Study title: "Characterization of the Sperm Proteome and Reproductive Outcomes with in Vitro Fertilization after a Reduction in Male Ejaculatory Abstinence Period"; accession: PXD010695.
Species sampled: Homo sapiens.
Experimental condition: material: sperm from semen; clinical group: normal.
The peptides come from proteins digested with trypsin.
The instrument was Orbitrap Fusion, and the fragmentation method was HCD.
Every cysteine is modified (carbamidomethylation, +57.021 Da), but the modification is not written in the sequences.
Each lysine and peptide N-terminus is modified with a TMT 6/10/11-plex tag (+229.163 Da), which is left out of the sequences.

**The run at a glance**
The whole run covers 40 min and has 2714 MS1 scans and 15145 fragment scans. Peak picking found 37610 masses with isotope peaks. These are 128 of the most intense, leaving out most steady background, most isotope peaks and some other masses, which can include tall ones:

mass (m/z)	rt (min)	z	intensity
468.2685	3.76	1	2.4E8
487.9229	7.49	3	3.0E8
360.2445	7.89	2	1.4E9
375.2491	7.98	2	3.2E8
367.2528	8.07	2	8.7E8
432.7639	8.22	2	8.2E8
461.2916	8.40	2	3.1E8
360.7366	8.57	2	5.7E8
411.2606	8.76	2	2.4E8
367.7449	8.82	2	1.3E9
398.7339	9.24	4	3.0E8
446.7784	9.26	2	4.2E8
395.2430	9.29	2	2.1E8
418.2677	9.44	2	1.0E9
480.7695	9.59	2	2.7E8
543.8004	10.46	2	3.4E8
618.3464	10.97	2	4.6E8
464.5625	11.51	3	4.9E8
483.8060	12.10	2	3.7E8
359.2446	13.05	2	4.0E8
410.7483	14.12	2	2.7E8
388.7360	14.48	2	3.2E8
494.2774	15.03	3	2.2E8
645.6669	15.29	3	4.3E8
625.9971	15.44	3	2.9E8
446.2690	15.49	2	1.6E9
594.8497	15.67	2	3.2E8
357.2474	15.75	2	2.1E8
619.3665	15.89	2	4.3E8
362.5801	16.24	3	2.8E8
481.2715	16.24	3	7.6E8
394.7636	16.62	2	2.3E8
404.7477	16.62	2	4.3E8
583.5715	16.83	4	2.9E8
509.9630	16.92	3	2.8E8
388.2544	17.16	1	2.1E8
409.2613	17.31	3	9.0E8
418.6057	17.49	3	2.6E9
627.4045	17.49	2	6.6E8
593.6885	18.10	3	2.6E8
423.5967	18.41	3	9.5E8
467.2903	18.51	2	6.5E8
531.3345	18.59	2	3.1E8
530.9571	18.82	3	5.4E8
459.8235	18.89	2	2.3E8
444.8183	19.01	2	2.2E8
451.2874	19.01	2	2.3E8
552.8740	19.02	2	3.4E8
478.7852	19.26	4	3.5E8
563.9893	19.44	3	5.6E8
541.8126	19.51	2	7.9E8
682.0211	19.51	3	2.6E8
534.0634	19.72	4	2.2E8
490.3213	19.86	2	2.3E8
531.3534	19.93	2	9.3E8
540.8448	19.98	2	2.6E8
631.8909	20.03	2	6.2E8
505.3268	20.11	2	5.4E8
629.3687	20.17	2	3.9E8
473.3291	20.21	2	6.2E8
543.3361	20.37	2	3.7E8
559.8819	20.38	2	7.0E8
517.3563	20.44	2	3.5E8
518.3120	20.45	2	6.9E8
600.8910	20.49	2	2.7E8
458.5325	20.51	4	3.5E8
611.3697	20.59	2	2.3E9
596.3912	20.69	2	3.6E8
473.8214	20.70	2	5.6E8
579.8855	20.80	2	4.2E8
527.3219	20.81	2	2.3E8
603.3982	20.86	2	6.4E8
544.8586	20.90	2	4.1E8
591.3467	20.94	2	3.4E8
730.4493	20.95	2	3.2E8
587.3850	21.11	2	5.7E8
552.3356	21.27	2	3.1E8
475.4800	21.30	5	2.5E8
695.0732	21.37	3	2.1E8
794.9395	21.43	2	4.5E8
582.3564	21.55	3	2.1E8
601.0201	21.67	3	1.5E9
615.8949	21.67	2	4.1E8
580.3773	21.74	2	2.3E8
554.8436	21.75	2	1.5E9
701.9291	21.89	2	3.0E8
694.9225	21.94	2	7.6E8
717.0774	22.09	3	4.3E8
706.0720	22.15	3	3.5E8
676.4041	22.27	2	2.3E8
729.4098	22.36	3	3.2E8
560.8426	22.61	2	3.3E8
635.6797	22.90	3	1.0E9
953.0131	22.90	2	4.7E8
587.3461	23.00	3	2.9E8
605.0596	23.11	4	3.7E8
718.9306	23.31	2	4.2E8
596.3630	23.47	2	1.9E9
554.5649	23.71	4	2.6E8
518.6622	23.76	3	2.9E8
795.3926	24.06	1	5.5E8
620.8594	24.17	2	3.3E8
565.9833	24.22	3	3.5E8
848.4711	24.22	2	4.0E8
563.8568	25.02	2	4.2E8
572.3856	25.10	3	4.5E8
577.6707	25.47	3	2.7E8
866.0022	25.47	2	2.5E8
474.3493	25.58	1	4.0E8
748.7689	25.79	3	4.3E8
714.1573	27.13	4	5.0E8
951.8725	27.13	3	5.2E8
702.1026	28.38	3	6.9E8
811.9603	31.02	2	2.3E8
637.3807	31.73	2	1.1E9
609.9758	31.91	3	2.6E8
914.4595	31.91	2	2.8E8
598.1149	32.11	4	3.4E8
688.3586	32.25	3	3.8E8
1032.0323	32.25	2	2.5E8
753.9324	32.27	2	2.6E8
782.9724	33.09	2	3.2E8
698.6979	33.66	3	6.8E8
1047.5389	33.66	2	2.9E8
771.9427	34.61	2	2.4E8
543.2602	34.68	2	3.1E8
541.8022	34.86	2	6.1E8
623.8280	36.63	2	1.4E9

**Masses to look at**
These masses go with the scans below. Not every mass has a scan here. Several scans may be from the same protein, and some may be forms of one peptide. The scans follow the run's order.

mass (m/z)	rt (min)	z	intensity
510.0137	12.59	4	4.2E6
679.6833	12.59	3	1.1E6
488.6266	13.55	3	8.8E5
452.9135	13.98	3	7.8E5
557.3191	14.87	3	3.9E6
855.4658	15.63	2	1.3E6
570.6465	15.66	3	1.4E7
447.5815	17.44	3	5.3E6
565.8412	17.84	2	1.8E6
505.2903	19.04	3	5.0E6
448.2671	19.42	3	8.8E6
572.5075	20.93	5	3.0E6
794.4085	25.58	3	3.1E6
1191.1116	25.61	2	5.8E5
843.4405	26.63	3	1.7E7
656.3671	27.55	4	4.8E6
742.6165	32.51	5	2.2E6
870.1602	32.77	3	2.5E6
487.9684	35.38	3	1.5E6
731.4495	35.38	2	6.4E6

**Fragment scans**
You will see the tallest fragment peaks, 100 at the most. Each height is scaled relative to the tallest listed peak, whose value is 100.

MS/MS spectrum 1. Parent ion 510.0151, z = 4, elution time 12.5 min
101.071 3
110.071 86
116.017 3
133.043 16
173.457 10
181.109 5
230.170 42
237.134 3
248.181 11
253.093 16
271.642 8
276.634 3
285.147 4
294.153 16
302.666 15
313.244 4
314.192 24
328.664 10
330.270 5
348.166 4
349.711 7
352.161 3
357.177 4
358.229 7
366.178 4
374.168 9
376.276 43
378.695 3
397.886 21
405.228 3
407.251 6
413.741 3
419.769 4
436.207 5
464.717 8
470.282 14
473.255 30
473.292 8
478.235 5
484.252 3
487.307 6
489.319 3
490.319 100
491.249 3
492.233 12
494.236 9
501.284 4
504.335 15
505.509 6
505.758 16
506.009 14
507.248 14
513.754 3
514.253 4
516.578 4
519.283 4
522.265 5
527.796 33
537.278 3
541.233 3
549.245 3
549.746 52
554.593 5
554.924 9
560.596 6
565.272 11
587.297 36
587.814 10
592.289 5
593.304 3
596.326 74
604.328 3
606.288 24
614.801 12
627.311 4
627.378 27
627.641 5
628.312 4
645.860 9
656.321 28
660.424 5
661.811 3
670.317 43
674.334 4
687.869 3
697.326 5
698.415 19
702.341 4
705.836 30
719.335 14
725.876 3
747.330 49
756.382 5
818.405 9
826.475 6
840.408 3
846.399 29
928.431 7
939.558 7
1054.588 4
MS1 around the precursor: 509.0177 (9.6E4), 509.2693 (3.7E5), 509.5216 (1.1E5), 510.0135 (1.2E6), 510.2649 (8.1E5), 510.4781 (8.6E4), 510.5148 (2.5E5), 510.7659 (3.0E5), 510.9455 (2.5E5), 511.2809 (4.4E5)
ID: QDNCVHDLQAHNK - confident, 99%
Interpreted peaks: y2 at 490.319; immonium H at 110.071; y8^2 at 596.326; b7^2 at 549.746; b4 at 747.330; b9^2 at 670.317; y1 at 376.276; whole tag at 230.170; b3 at 587.297; y7^2 at 527.796; b10^2 at 705.836; b2 at 473.255; b5 at 846.399; y3 at 627.378; y3^2 at 314.192; b8^2 at 606.288; y8^3 at 397.886; y4 at 698.415; immonium C(cam) at 133.043; int. HD at 253.093; parent-NH3^4 at 505.758; y6^2 at 470.282; parent-NH3^4 M+1 at 506.009; a4 at 719.335; b6^2 at 492.233; y8-NH3^2 at 587.814; y9^2 at 645.860; a5 at 818.405; int. HDLQ at 494.236; b12^3 M+1 at 554.924; y2-NH3 at 473.292; b1 at 358.229; y4^2 at 349.711; y6 at 939.558; y5 at 826.475; parent-H2O^4 at 505.509; b10-NH3^2 at 697.326; y11^3 at 522.265; b12^3 at 554.593; y7-NH3^2 at 519.283; int. HDL at 366.178; b11^3 at 516.578; int. DLQ at 357.177; y7 at 1054.588; b7-NH3^2 at 541.233; immonium Q at 101.071; y5^2 at 413.741; y10^3 at 484.252; y10^2 at 725.876; int. VH at 237.134; y12^2 at 840.408; y5-NH3^2 at 405.228; int. VHD at 352.161

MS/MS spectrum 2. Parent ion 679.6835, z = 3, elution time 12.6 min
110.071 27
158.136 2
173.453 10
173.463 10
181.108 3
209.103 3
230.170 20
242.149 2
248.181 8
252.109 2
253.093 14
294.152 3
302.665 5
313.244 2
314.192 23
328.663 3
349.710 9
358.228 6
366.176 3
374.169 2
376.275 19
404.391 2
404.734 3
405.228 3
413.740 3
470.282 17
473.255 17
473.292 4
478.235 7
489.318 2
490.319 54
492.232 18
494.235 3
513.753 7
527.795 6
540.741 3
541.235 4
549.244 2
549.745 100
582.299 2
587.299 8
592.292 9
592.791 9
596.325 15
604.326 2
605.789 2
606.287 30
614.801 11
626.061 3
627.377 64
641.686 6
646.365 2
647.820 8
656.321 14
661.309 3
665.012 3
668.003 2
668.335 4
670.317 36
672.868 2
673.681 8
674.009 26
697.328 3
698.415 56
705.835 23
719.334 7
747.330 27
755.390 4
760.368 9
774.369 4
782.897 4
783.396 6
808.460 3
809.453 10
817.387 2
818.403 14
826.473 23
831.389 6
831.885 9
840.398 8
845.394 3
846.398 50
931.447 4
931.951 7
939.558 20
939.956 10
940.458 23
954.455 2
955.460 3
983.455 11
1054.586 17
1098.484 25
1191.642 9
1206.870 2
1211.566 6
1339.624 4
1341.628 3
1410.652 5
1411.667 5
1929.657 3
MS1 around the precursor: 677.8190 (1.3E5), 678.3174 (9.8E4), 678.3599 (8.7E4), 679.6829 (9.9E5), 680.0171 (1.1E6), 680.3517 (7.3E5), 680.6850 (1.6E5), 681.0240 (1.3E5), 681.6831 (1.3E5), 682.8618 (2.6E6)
The same neutral mass as scan 1, in a different charge state and at about the same time. The peaks in common include scan 1's y4^2, y5, y5^2, y6, y6^2, y7, y7^2 and y8^2.
ID: QDNCVHDLQAHNK - confident, 99%
Interpreted peaks: b7^2 at 549.745; y3 at 627.377; y4 at 698.415; y2 at 490.319; b5 at 846.398; b9^2 at 670.317; b8^2 at 606.287; immonium H at 110.071; b4 at 747.330; parent-NH3^3 at 674.009; b7 at 1098.484; b10^2 at 705.835; y3^2 at 314.192; y5 at 826.473; whole tag at 230.170; y6 at 939.558; y1 at 376.275; b6^2 at 492.232; b2 at 473.255; y6^2 at 470.282; y7 at 1054.586; y8^2 at 596.325; a5 at 818.403; int. HD at 253.093; b6 at 983.455; y5-NH3 at 809.453; b12^2 M+1 at 831.885; y4^2 at 349.710; y8 at 1191.642; parent-H2O^3 at 673.681; b3 at 587.299; a4 at 719.334; b8 at 1211.566; y7^2 at 527.795; b12^2 at 831.389; b1 at 358.228; y11^2 M+1 at 783.396; b10 M+1 at 1411.667; b10 at 1410.652; b11^2 at 774.369; b9 at 1339.624; y11^2 at 782.897; b7-NH3^2 at 541.235; y2-NH3 at 473.292; int. HDLQ at 494.235; y5^2 at 413.740; y5-NH3^2 at 405.228; b10-NH3^2 at 697.328; b9-H2O^2 at 661.309; a6 at 955.460; int. AH-CO at 181.108; int. AH at 209.103; int. HDL at 366.176; b7-H2O^2 at 540.741; int. HN at 252.109; int. LQ at 242.149

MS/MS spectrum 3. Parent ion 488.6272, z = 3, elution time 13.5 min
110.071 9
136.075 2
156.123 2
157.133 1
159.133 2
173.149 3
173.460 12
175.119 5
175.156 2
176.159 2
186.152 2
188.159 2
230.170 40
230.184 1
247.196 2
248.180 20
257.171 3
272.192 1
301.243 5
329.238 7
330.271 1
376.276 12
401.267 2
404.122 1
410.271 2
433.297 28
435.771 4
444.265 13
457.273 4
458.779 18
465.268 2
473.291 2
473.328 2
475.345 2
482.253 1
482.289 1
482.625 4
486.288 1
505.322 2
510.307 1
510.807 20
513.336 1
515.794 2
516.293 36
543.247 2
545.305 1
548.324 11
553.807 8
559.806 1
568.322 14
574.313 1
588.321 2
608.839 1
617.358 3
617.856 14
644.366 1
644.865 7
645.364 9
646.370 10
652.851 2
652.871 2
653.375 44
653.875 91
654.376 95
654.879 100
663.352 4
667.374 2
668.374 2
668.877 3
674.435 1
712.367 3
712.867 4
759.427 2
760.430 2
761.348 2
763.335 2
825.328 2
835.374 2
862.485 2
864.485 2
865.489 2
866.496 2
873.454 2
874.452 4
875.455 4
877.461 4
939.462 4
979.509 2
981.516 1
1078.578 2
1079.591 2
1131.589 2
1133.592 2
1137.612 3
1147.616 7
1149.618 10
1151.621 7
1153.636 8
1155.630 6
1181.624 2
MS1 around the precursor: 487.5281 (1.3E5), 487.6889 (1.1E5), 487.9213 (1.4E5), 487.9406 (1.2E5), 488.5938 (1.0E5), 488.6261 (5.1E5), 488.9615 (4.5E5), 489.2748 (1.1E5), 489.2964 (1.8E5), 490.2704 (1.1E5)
ID: VDKDDGK - confident, 99%
Interpreted peaks: whole tag at 230.170; b5^2 at 516.293; y2 at 433.297; y5^2 at 510.807; b4^2 at 458.779; y6^2 at 568.322; b2 at 444.265; y1 at 376.276; y3 at 548.324; b1 at 329.238; a1 at 301.243; parent-H2O^3 at 482.625; y4 at 663.352; b3^2 at 401.267; int. DKD at 588.321; y6-NH3^2 at 559.806

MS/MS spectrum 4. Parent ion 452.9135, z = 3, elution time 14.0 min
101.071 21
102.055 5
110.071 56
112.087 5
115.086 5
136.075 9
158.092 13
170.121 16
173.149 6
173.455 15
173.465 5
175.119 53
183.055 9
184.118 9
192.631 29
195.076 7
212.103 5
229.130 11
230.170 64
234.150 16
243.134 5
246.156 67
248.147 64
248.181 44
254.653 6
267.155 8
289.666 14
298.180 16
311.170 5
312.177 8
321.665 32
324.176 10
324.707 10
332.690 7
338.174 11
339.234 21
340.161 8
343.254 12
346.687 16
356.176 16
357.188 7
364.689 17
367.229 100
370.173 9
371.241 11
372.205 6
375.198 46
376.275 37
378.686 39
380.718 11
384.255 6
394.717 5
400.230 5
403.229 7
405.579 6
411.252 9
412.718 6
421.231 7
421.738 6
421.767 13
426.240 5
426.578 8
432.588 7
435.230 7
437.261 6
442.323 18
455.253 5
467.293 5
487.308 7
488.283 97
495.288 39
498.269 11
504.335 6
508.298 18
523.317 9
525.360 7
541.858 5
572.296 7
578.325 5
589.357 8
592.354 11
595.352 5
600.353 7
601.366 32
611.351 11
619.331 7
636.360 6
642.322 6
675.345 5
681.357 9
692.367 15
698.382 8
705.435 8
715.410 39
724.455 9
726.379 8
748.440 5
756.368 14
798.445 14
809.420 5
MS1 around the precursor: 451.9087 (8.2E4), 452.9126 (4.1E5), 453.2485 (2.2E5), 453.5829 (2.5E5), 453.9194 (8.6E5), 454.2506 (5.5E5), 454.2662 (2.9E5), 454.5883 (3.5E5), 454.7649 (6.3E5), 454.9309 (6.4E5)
ID: HQM(ox)NLLEAR - confident, 99%
Interpreted peaks: b1 at 367.229; y4 at 488.283; y2 at 246.156; whole tag at 230.170; b2^2 at 248.147; immonium H at 110.071; y1 at 175.119; y3 at 375.198; b4^2 at 378.686; b2 at 495.288; y6 at 715.410; y5 at 601.366; b3^2 at 321.665; immonium Q at 101.071; a1 at 339.234; b4-CH4SO at 692.367; y7-CH4SO at 798.445; b4 at 756.368; y1-NH3 at 158.092; y2-NH3 at 229.130; b4-NH3^2 at 370.173; b1^2 at 184.118; y6-NH3 at 698.382; y3-H2O at 357.188; b5^2 at 435.230; b3 at 642.322; immonium R-NH3 at 112.087; immonium E at 102.055; int. LE at 243.134; b3-CH4SO at 578.325; a2 at 467.293

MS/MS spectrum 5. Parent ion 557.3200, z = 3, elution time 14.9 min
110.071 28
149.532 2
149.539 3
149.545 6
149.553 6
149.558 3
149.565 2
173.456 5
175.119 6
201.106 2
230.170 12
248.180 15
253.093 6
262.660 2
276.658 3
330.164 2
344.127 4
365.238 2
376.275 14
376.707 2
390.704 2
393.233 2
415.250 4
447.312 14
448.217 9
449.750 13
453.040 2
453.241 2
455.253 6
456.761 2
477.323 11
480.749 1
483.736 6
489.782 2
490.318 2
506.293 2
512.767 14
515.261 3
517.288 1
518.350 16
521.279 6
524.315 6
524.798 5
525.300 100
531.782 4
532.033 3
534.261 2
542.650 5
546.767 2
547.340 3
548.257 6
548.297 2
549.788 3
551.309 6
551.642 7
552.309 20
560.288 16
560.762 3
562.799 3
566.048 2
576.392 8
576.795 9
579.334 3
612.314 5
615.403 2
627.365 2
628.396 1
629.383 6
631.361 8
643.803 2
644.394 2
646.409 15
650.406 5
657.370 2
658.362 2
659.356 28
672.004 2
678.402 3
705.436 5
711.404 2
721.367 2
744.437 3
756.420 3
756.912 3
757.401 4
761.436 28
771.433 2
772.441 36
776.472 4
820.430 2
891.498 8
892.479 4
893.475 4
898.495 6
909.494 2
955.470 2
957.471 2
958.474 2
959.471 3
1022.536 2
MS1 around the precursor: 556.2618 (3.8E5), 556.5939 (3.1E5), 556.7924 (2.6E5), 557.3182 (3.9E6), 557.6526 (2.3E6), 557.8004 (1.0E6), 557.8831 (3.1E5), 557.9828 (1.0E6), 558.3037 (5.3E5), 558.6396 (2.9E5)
ID: SENVLHDQAAK - probable, 90%
Interpreted peaks: b5 at 772.441; immonium H at 110.071; b4 at 659.356; y5 at 761.436; b3 at 560.288; y3 at 518.350; y4 at 646.409; y1 at 376.275; b7^2 at 512.767; y2 at 447.312; y6^2 at 449.750; whole tag at 230.170; b8^2 at 576.795; a4 at 631.361; parent-NH3^3 at 551.642; b6^2 at 455.253; y6 at 898.495; parent-H2O^3 at 551.309; y4-NH3 at 629.383; int. HD at 253.093; b9^2 at 612.314; b6-NH3 at 892.479; y7^2 at 506.293; b6 at 909.494; y4-H2O at 628.396
Likely also present: ANHPMDAEVTK (3+), giving b2 at 415.250; y2 at 477.323; b3 at 552.309; y3 at 576.392; y4 at 705.436; y5 at 776.472; y6 at 891.498; y7 at 1022.536

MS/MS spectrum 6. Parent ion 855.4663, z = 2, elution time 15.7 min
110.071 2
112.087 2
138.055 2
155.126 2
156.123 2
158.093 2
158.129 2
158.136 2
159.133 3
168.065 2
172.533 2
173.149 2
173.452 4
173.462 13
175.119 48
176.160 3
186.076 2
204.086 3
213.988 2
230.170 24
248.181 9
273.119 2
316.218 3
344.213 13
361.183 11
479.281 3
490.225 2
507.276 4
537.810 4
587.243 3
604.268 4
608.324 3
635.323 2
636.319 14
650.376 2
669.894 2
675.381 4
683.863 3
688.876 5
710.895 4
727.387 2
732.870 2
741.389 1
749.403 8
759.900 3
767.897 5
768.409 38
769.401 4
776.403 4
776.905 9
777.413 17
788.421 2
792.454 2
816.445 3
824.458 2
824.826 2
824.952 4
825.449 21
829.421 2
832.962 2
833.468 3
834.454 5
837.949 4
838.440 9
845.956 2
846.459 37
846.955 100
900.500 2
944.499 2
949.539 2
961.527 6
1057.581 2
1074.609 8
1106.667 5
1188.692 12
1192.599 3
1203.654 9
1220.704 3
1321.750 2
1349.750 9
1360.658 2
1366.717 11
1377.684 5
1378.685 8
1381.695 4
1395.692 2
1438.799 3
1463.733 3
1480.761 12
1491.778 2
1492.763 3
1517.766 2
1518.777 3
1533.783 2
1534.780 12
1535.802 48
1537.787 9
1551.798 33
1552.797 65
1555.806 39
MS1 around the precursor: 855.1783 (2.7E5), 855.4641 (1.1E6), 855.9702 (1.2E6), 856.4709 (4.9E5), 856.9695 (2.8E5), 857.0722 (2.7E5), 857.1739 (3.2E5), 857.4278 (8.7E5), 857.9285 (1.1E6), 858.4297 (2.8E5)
ID: NYEIKNEADR - confident, 99%
Interpreted peaks: parent-NH3^2 at 846.955; b9 at 1535.802; y1 at 175.119; b9^2 at 768.409; parent-H2O^2 at 846.459; whole tag at 230.170; b3 at 636.319; b1 at 344.213; y3 at 361.183; y9 at 1366.717; y8 at 1203.654; b7 at 1349.750; y7 at 1074.609; b4 at 749.403; y6 at 961.527; b5 at 1106.667; b7^2 at 675.381; b2 at 507.276; y7^2 at 537.810; y5 at 604.268; b8^2 at 710.895; a1 at 316.218; b6 at 1220.704; a2 at 479.281; b9-NH3 at 1518.777; y9^2 at 683.863; a3 at 608.324; y5-NH3 at 587.243; b9-NH3^2 at 759.900; y1-NH3 at 158.093; y4 at 490.225; y6-NH3 at 944.499; a7 at 1321.750; immonium R-NH3 at 112.087; y2-NH3 at 273.119; y7-NH3 at 1057.581

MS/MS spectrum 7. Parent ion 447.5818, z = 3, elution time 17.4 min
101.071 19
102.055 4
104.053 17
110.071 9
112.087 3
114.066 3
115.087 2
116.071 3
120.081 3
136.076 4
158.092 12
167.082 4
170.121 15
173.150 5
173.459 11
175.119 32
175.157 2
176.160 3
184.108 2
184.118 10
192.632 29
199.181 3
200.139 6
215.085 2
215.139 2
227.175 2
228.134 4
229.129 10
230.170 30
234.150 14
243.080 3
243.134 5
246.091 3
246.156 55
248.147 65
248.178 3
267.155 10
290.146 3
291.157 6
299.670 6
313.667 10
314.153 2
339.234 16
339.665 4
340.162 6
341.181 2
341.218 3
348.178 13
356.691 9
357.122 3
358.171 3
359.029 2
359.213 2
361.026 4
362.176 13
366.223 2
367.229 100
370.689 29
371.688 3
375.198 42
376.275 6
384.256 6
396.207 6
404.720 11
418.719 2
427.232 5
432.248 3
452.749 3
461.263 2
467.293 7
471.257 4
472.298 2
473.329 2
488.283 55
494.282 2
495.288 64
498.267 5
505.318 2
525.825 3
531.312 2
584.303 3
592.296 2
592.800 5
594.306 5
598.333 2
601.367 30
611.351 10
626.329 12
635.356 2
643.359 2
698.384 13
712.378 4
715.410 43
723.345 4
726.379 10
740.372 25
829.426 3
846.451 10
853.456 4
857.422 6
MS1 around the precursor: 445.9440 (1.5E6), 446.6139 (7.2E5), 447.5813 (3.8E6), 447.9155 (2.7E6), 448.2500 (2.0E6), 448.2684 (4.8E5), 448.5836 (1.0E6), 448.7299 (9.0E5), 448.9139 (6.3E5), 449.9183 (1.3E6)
Against scan 4, this peptide measures about 16.00 Da lighter. The peaks in common include scan 4's b2, b2^2, y1, y2, y3, y4, y5 and y6. Moved by the same mass, divided by the ion's charge: scan 4's b3 to 626.329, b3^2 to 313.667, b4 to 740.372, b4^2 to 370.689, b5^2 to 427.232.
ID: HQMNLLEAR - confident, 99%
Interpreted peaks: b1 at 367.229; b2^2 at 248.147; b2 at 495.288; y2 at 246.156; y4 at 488.283; y6 at 715.410; y3 at 375.198; y1 at 175.119; whole tag at 230.170; y5 at 601.367; b4^2 at 370.689; b4 at 740.372; immonium Q at 101.071; immonium M at 104.053; a1 at 339.234; b4-NH3^2 at 362.176; y6-NH3 at 698.384; b3 at 626.329; y1-NH3 at 158.092; y2-NH3 at 229.129; b3^2 at 313.667; y7 at 846.451; b1^2 at 184.118; immonium H at 110.071; a2 at 467.293; int. NL-CO at 200.139; int. LE at 243.134; b5^2 at 427.232; b4-NH3 at 723.345; int. NL at 228.134; immonium E at 102.055; b5 at 853.456; a4 at 712.378; y4-NH3 at 471.257; y3-NH3 at 358.171; y7-NH3 at 829.426; int. MN at 246.091; int. LL-CO at 199.181; immonium R-NH3 at 112.087; int. NLL at 341.218; a3 at 598.333; int. LE-CO at 215.139; int. LL at 227.175; b5-NH3^2 at 418.719

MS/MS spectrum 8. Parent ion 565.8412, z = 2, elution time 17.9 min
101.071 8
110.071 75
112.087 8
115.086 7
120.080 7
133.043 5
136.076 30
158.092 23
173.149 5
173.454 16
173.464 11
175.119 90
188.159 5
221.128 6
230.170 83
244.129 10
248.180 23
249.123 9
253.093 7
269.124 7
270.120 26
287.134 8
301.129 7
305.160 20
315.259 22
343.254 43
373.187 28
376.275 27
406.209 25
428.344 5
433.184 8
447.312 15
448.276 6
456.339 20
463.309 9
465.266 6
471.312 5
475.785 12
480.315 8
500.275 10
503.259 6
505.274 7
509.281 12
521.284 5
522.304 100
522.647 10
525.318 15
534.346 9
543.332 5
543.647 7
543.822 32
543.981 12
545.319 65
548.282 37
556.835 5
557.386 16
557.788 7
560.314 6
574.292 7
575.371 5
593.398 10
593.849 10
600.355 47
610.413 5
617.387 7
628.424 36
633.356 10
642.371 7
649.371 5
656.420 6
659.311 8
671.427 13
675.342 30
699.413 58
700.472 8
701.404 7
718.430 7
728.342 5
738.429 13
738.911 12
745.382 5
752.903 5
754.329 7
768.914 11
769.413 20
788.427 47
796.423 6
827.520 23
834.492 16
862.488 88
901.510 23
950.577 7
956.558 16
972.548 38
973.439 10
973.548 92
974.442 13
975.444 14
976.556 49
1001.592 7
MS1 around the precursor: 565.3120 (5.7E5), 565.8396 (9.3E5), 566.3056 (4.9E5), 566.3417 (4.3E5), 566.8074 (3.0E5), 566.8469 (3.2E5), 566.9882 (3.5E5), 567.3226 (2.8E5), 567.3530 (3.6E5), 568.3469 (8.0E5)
ID: LITAAQER - likely, 75% / other - unlikely, 25%
Interpreted peaks: y1 at 175.119; whole tag at 230.170; y7 at 788.427; b1 at 343.254; b4 at 628.424; y6 at 675.342; y1-NH3 at 158.092; b6 at 827.520; a1 at 315.259; b2 at 456.339; b3 at 557.386; b7 at 956.558; int. TAA at 244.129; immonium R-NH3 at 112.087; y2-NH3 at 287.134; immonium Q at 101.071; y5 at 574.292; y4 at 503.259; b4-H2O at 610.413; parent-H2O^2 at 556.835; a2 at 428.344

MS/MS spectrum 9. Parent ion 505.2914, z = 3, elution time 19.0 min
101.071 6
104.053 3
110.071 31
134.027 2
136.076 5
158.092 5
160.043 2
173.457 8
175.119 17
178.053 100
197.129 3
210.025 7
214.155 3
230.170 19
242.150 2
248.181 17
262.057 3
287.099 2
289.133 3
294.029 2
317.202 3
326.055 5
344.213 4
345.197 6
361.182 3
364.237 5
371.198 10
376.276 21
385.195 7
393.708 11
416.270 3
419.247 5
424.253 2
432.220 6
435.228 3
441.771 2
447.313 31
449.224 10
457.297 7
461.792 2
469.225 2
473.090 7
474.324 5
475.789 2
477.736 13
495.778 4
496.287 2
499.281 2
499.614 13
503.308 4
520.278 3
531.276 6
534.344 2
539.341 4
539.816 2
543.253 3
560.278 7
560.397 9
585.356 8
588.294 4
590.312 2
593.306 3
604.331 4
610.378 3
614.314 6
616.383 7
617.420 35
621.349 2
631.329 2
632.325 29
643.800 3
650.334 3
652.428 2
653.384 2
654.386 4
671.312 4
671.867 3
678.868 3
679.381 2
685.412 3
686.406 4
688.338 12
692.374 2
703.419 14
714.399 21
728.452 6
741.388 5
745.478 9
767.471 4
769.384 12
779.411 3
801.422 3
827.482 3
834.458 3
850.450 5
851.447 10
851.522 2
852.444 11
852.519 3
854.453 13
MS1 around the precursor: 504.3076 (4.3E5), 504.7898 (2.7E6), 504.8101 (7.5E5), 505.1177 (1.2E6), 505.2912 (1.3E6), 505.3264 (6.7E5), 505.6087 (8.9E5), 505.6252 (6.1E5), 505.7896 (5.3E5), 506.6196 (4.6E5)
ID: DWTHQGIAK - confident, 99%
Interpreted peaks: y4 at 617.420; y2 at 447.313; immonium H at 110.071; b3 at 632.325; y1 at 376.276; whole tag at 230.170; b6^2 at 477.736; parent-NH3^3 at 499.614; b4 at 769.384; b5^2 at 449.224; y5 at 745.478; y3 at 560.397; b4^2 at 385.195; y5-NH3 at 728.452; b1 at 345.197; immonium Q at 101.071; b2 at 531.276; b3-H2O at 614.314; a4 at 741.388; a3 at 604.331; a1 at 317.202; int. GIA at 242.150; b6-NH3^2 at 469.225; y6^2 at 441.771; parent-H2O^3 at 499.281

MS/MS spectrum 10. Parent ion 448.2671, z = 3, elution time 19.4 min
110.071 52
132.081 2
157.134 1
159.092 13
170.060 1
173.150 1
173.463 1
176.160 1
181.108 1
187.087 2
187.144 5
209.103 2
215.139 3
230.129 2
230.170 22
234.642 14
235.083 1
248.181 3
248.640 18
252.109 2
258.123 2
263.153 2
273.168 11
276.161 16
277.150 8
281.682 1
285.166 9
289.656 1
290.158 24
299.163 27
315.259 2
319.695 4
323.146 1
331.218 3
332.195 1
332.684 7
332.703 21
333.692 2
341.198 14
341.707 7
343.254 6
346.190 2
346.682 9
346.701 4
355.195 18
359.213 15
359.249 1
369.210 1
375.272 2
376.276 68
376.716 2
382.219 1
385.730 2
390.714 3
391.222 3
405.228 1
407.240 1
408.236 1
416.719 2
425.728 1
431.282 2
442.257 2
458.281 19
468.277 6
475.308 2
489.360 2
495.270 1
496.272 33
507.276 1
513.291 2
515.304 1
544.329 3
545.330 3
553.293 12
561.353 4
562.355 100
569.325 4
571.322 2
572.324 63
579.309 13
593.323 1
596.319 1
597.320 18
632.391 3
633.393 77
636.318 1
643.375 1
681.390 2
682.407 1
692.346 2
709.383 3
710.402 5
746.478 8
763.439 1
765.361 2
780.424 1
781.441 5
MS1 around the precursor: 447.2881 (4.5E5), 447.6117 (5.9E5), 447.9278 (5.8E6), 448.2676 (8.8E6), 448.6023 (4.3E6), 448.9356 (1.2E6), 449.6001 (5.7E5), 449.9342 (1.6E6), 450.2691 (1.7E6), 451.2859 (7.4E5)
ID: EHTLAWK - confident, 99%
Interpreted peaks: y2 at 562.355; y3 at 633.393; y1 at 376.276; immonium H at 110.071; b2 at 496.272; b3^2 at 299.163; b3-H2O^2 at 290.158; whole tag at 230.170; b3 at 597.320; b2^2 at 248.640; b1 at 359.213; b3-H2O at 579.309; immonium W at 159.092; y2-NH3^2 at 273.168; y4 at 746.478; a2 at 468.277; int. TL-CO at 187.144; b4 at 710.402; b5 at 781.441; b4-H2O^2 at 346.701; a3 at 569.325; y2-NH3 at 545.330; b5^2 at 391.222; a1 at 331.218; int. TL at 215.139; int. AW-CO at 230.129; int. AW at 258.123; a4 at 682.407; y2^2 at 281.682; y1-NH3 at 359.249; b5-H2O^2 at 382.219

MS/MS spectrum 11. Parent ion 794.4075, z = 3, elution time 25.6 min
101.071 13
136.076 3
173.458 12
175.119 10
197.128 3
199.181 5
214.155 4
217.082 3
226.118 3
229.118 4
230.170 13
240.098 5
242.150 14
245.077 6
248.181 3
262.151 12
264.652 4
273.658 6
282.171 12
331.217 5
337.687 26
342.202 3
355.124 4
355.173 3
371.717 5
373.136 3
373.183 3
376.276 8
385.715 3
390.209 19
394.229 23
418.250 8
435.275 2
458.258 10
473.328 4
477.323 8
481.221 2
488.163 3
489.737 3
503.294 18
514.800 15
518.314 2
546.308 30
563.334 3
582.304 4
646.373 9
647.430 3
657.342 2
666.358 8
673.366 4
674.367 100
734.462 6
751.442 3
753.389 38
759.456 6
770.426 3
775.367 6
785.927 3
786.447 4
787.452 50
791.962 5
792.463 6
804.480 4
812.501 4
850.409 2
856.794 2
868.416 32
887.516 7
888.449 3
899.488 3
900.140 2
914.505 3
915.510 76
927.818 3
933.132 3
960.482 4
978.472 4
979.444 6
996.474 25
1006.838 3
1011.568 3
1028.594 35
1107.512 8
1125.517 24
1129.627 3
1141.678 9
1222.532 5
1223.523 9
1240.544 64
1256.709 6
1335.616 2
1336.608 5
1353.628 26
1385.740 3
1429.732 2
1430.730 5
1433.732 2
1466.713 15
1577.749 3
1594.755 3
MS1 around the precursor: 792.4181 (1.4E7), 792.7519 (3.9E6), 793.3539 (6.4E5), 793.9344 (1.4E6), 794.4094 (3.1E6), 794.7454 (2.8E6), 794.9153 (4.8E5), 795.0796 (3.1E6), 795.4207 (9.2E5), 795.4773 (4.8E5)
ID: TSQQLQLIDEQDSYIQSR - confident, 99%
Interpreted peaks: b4 at 674.367; b6 at 915.510; y10 at 1240.544; b5 at 787.452; y6 at 753.389; b7 at 1028.594; y7 at 868.416; b3 at 546.308; y11 at 1353.628; y8 at 996.474; y9 at 1125.517; y3 at 390.209; y4 at 503.294; y12 at 1466.713; int. QL at 242.150; whole tag at 230.170; immonium Q at 101.071; y2 at 262.151; y1 at 175.119; b8 at 1141.678; y10-NH3 at 1223.523; a4 at 646.373; y9-H2O at 1107.512; y5 at 666.358; b2 at 418.250; a6 at 887.516; y8-NH3 at 979.444; int. DE at 245.077; a5 at 759.456; b9 at 1256.709; y10-H2O at 1222.532; b1 at 331.217; y11-NH3 at 1336.608; int. QL-CO at 214.155; int. ID at 229.118; int. DEQ-H2O at 355.124; y8-H2O at 978.472; immonium Y at 136.076; b10 at 1385.740; y8-H2O^2 at 489.737; int. DEQ at 373.136; b5-NH3 at 770.426; int. LID at 342.202; int. DEQD at 488.163; int. DE-CO at 217.082; y3-NH3 at 373.183; y13-NH3 at 1577.749; b7-NH3 at 1011.568; b4-NH3 at 657.342; y7-H2O at 850.409; y11-H2O at 1335.616; a3 at 518.314

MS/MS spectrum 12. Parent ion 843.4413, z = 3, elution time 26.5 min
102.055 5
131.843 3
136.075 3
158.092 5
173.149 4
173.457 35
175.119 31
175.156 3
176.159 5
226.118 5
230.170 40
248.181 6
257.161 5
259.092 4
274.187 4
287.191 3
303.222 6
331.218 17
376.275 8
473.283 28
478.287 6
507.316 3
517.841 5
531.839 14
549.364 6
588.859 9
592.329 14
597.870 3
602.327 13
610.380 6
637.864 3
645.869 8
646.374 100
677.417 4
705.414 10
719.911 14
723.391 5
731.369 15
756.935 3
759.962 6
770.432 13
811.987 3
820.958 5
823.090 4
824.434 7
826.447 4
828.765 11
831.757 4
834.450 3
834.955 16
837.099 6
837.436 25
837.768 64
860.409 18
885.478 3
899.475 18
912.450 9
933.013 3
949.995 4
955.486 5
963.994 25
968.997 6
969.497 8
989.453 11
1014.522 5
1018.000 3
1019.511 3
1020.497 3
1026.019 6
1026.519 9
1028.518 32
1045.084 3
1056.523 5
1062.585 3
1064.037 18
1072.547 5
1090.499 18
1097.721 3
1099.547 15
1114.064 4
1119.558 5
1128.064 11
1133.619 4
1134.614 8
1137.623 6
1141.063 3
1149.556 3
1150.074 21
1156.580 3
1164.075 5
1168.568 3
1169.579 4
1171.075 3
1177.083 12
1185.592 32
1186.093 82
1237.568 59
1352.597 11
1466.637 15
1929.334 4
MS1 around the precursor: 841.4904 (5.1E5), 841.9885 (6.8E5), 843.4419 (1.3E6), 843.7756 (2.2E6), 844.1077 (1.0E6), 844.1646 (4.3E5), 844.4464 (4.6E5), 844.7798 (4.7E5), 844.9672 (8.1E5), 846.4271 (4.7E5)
ID: TFNIKNDFTEEEEAQVR - confident, 99%
Interpreted peaks: b7^2 at 646.374; parent-NH3^3 at 837.768; y10 at 1237.568; whole tag at 230.170; b13^2 at 1028.518; y1 at 175.119; y4 at 473.283; b12^2 at 963.994; parent-H2O^3 at 837.436; y9 at 1090.499; b14^2 at 1064.037; y7 at 860.409; b11^2 at 899.475; b1 at 331.218; b10^2 at 834.955; y12 at 1466.637; y6 at 731.369; y16^2 at 1099.547; b8^2 at 719.911; b3 at 592.329; b5^2 at 531.839; b9^2 at 770.432; y5 at 602.327; y8 at 989.453; y11 at 1352.597; b15^2 at 1128.064; b4 at 705.414; y13^2 at 912.450; y15^2 M+1 at 1026.519; b6^2 at 588.859; y14^2 M+1 at 969.497; b2 at 478.287; y14^2 at 968.997; y15^2 at 1026.019; a1 at 303.222; y2-NH3 at 257.161; b15-NH3^2 at 1119.558; b12-NH3^2 at 955.486; immonium E at 102.055; y1-NH3 at 158.092; a4 at 677.417; y2 at 274.187; int. EE at 259.092; b10-NH3^2 at 826.447; b13-H2O^2 at 1019.511; b7-NH3^2 at 637.864

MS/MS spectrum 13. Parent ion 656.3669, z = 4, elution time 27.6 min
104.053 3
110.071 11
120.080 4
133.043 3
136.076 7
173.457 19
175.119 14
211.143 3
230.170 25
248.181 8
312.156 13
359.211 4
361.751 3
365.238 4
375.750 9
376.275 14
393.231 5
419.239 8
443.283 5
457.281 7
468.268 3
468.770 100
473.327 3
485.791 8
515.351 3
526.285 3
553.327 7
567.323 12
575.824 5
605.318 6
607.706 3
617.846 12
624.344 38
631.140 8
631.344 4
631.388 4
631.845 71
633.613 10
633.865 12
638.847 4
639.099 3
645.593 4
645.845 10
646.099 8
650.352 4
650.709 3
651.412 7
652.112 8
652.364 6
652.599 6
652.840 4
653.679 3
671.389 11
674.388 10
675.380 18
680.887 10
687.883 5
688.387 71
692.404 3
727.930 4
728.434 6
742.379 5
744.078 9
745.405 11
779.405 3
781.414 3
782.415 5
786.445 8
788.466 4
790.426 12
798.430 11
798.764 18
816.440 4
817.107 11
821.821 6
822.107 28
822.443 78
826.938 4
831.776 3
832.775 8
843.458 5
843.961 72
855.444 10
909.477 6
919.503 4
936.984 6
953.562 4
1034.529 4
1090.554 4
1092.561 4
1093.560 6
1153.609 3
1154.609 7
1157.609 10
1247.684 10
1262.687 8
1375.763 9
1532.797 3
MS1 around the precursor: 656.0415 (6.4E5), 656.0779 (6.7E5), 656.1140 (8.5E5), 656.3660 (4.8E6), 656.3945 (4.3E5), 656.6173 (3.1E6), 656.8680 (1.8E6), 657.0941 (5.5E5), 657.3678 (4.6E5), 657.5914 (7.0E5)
ID: YKYGYEIPVDMLCKR - confident, 99%
Interpreted peaks: y5^2 at 468.770; b10^2 at 843.961; b6^2 at 631.845; b7^2 at 688.387; y8^2 at 624.344; whole tag at 230.170; y3-NH3 at 675.380; y1 at 175.119; int. PVD at 312.156; b5^2 at 567.323; y10^2 at 745.405; y12^2 at 855.444; y9^2 at 680.887; y8 at 1247.684; b7 at 1375.763; b2^2 at 375.750; y14^3 at 744.078; b4^2 at 485.791; b6 at 1262.687; b9^2 at 786.445; parent-NH3^4 at 652.112; immonium Y at 136.076; b3^2 at 457.281; b11^2 at 909.477; y13^2 at 936.984; parent-NH3^4 M+1 at 652.364; y7^2 at 575.824; b1 at 393.231; b4-NH3 at 953.562; y6-NH3 at 1034.529; y4-NH3 at 788.466; y11^2 at 826.938; y5-NH3 at 919.503; a1 at 365.238; int. IP at 211.143; y2-NH3 at 515.351; y3 at 692.404; y6^2 at 526.285; immonium C(cam) at 133.043; immonium M at 104.053

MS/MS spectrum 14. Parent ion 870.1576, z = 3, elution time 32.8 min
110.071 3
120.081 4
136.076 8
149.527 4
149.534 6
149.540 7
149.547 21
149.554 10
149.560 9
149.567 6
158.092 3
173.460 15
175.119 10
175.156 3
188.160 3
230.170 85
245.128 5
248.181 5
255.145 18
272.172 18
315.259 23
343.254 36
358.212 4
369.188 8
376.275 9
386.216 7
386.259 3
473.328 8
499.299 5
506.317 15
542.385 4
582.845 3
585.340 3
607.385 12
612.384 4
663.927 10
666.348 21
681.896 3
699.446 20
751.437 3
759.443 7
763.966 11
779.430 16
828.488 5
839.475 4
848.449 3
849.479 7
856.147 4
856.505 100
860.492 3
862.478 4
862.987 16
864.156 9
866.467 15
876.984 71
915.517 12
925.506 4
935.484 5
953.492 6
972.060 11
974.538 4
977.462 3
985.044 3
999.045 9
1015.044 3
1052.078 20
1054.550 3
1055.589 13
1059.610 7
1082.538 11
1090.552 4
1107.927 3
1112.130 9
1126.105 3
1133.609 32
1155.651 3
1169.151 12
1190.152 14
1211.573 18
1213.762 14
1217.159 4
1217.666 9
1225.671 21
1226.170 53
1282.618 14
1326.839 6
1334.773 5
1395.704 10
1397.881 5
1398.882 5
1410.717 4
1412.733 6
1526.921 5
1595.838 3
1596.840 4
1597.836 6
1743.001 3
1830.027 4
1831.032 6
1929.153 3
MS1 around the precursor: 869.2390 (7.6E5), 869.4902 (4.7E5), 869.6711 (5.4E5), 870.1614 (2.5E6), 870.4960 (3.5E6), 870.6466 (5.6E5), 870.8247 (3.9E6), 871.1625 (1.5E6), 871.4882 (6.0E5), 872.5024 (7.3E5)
ID: IYCLSSEEALKPFLLNPR - confident, 99%
Interpreted peaks: y7 at 856.505; whole tag at 230.170; b11^2 at 876.984; b1 at 343.254; y17^2 at 1133.609; a1 at 315.259; b3 at 666.348; y16^2 at 1052.078; y10^2 at 699.446; y2-NH3 at 255.145; y2 at 272.172; b8 at 1211.573; b4 at 779.430; b2 at 506.317; b5 at 866.467; b9 at 1282.618; y8 at 1213.762; b14^2 at 1055.589; b16^2 at 1169.151; y8^2 at 607.385; y14^2 at 915.517; y15^2 at 972.060; b7 at 1082.538; y11^2 at 763.966; y9^2 at 663.927; b10 at 1395.704; y1 at 175.119; parent-H2O^3 at 864.156; b17^2 at 1217.666; b13^2 at 999.045; b15^2 at 1112.130; immonium Y at 136.076; y3-NH3 at 369.188; y6 at 759.443; y3 at 386.216; b6 at 953.492; y9 at 1326.839; y14 M+1 at 1831.032; y12^2 at 828.488; y10 M+1 at 1398.882; y11 at 1526.921; y10 at 1397.881; y4 at 499.299; b6-H2O at 935.484; int. PF at 245.128; int. ALK at 542.385; y7-NH3 at 839.475; y5 at 612.384; int. PFL at 358.212; b12^2 at 925.506; immonium F at 120.081; y14 at 1830.027; y13 at 1743.001; a4 at 751.437; int. PFLLN at 585.340; b5-H2O at 848.449; a7 at 1054.550; y1-NH3 at 158.092

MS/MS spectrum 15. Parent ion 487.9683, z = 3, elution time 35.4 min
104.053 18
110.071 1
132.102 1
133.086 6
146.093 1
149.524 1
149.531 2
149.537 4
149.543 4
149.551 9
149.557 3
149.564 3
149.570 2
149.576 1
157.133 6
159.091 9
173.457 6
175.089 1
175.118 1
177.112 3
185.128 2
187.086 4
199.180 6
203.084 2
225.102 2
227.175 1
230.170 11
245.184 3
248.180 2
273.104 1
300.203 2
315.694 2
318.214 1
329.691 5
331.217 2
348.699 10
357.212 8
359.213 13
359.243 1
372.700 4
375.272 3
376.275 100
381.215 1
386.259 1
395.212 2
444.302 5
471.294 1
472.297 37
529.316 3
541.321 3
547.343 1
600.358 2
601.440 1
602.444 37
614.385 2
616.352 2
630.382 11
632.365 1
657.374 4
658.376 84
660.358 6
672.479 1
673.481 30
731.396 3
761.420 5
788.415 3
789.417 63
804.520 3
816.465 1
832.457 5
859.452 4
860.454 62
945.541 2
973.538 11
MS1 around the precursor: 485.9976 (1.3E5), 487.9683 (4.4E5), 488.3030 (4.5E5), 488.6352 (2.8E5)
ID: ELWMALIK - confident, 99%
Interpreted peaks: y1 at 376.275; b3 at 658.376; b4 at 789.417; b5 at 860.454; b2 at 472.297; y3 at 602.444; y4 at 673.481; immonium M at 104.053; b1 at 359.213; whole tag at 230.170; b6 at 973.538; a3 at 630.382; immonium W at 159.091; int. LI-CO at 199.180; int. AL-CO at 157.133; a2 at 444.302; a5 at 832.457; a4 at 761.420; y5 at 804.520; y2^2 at 245.184; a1 at 331.217; int. AL at 185.128; a6 at 945.541; int. MA at 203.084; int. MA-CO at 175.089; int. LI at 227.175

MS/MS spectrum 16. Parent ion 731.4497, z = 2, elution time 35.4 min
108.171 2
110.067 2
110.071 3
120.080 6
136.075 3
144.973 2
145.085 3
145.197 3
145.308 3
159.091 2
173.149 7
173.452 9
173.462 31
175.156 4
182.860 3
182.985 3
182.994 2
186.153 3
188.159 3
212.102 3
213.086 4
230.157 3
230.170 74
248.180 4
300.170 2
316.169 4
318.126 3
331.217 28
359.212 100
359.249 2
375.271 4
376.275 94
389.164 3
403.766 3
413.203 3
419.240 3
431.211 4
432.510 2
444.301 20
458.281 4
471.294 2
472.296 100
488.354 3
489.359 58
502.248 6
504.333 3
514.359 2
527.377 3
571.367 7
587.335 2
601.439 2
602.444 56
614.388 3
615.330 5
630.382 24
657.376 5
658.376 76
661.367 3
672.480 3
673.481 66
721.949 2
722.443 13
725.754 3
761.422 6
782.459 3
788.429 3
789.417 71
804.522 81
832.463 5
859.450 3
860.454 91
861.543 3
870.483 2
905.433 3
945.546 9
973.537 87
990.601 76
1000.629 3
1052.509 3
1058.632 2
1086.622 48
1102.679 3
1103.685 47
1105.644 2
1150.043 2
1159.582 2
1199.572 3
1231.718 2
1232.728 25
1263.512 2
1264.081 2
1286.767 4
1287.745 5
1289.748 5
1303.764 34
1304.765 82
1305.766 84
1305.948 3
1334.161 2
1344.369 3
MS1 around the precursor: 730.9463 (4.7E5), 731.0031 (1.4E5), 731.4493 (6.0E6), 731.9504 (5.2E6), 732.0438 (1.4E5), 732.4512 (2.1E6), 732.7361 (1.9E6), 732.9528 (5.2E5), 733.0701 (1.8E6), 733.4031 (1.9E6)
Same neutral mass as scan 15, at another charge and at about the same time. Recurring here: scan 15's b3, b4, b5, b6, y1, y3, y4 and y5.
ID: ELWMALIK - confident, 99%
Interpreted peaks: b2 at 472.296; b1 at 359.212; y1 at 376.275; b5 at 860.454; b6 at 973.537; y5 at 804.522; b3 at 658.376; y6 at 990.601; whole tag at 230.170; b4 at 789.417; y4 at 673.481; y2 at 489.359; y3 at 602.444; b7 at 1086.622; y7 at 1103.685; a1 at 331.217; a3 at 630.382; a2 at 444.301; parent-H2O^2 at 722.443; a6 at 945.546; a4 at 761.422; int. LWMA at 502.248; a5 at 832.463; int. MAL at 316.169; int. LWM at 431.211; int. WMA at 389.164; int. WM at 318.126; immonium W at 159.091; int. LW at 300.170; y1-NH3 at 359.249; a7 at 1058.632

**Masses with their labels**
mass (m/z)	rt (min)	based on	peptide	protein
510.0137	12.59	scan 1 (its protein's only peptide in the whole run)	QDNCVHDLQAHNK	TBL1XR1 (rests on one peptide)
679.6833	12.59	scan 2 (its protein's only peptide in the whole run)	QDNCVHDLQAHNK	TBL1XR1 (rests on one peptide)
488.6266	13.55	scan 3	VDKDDGK	AK9
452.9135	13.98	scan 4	HQM(ox)NLLEAR	AK9
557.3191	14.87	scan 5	SENVLHDQAAK	AK9
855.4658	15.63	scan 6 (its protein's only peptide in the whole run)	NYEIKNEADR	ARPC3 (rests on one peptide)
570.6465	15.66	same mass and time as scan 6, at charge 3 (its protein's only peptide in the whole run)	NYEIKNEADR	ARPC3 (rests on one peptide)
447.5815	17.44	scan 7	HQMNLLEAR	AK9
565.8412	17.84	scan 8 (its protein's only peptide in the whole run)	LITAAQER (uncertain)	MON1B, if the peptide is right (rests on one peptide)
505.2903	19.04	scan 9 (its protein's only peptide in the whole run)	DWTHQGIAK	LPIN1 (or a close relative) (rests on one peptide)
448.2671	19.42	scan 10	EHTLAWK	GART
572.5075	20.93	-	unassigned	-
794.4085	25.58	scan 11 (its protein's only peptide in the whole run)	TSQQLQLIDEQDSYIQSR	STX5 (rests on one peptide)
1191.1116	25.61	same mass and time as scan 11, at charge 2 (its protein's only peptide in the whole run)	TSQQLQLIDEQDSYIQSR	STX5 (rests on one peptide)
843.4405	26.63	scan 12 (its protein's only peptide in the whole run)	TFNIKNDFTEEEEAQVR	SKP1 (rests on one peptide)
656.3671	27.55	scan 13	YKYGYEIPVDMLCKR	PSMA6
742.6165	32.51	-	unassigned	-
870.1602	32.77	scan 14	IYCLSSEEALKPFLLNPR	AK9
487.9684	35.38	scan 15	ELWMALIK	AK9
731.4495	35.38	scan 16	ELWMALIK	AK9

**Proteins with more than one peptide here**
- Scans 3, 4, 5, 7, 14, 15 and 16: 5 peptides of Adenylate kinase 9 (AK9, Q5TCS8). These scans cover residues 363-380, 522-539, 642-649 and 1505-1513 of its 1911 residues.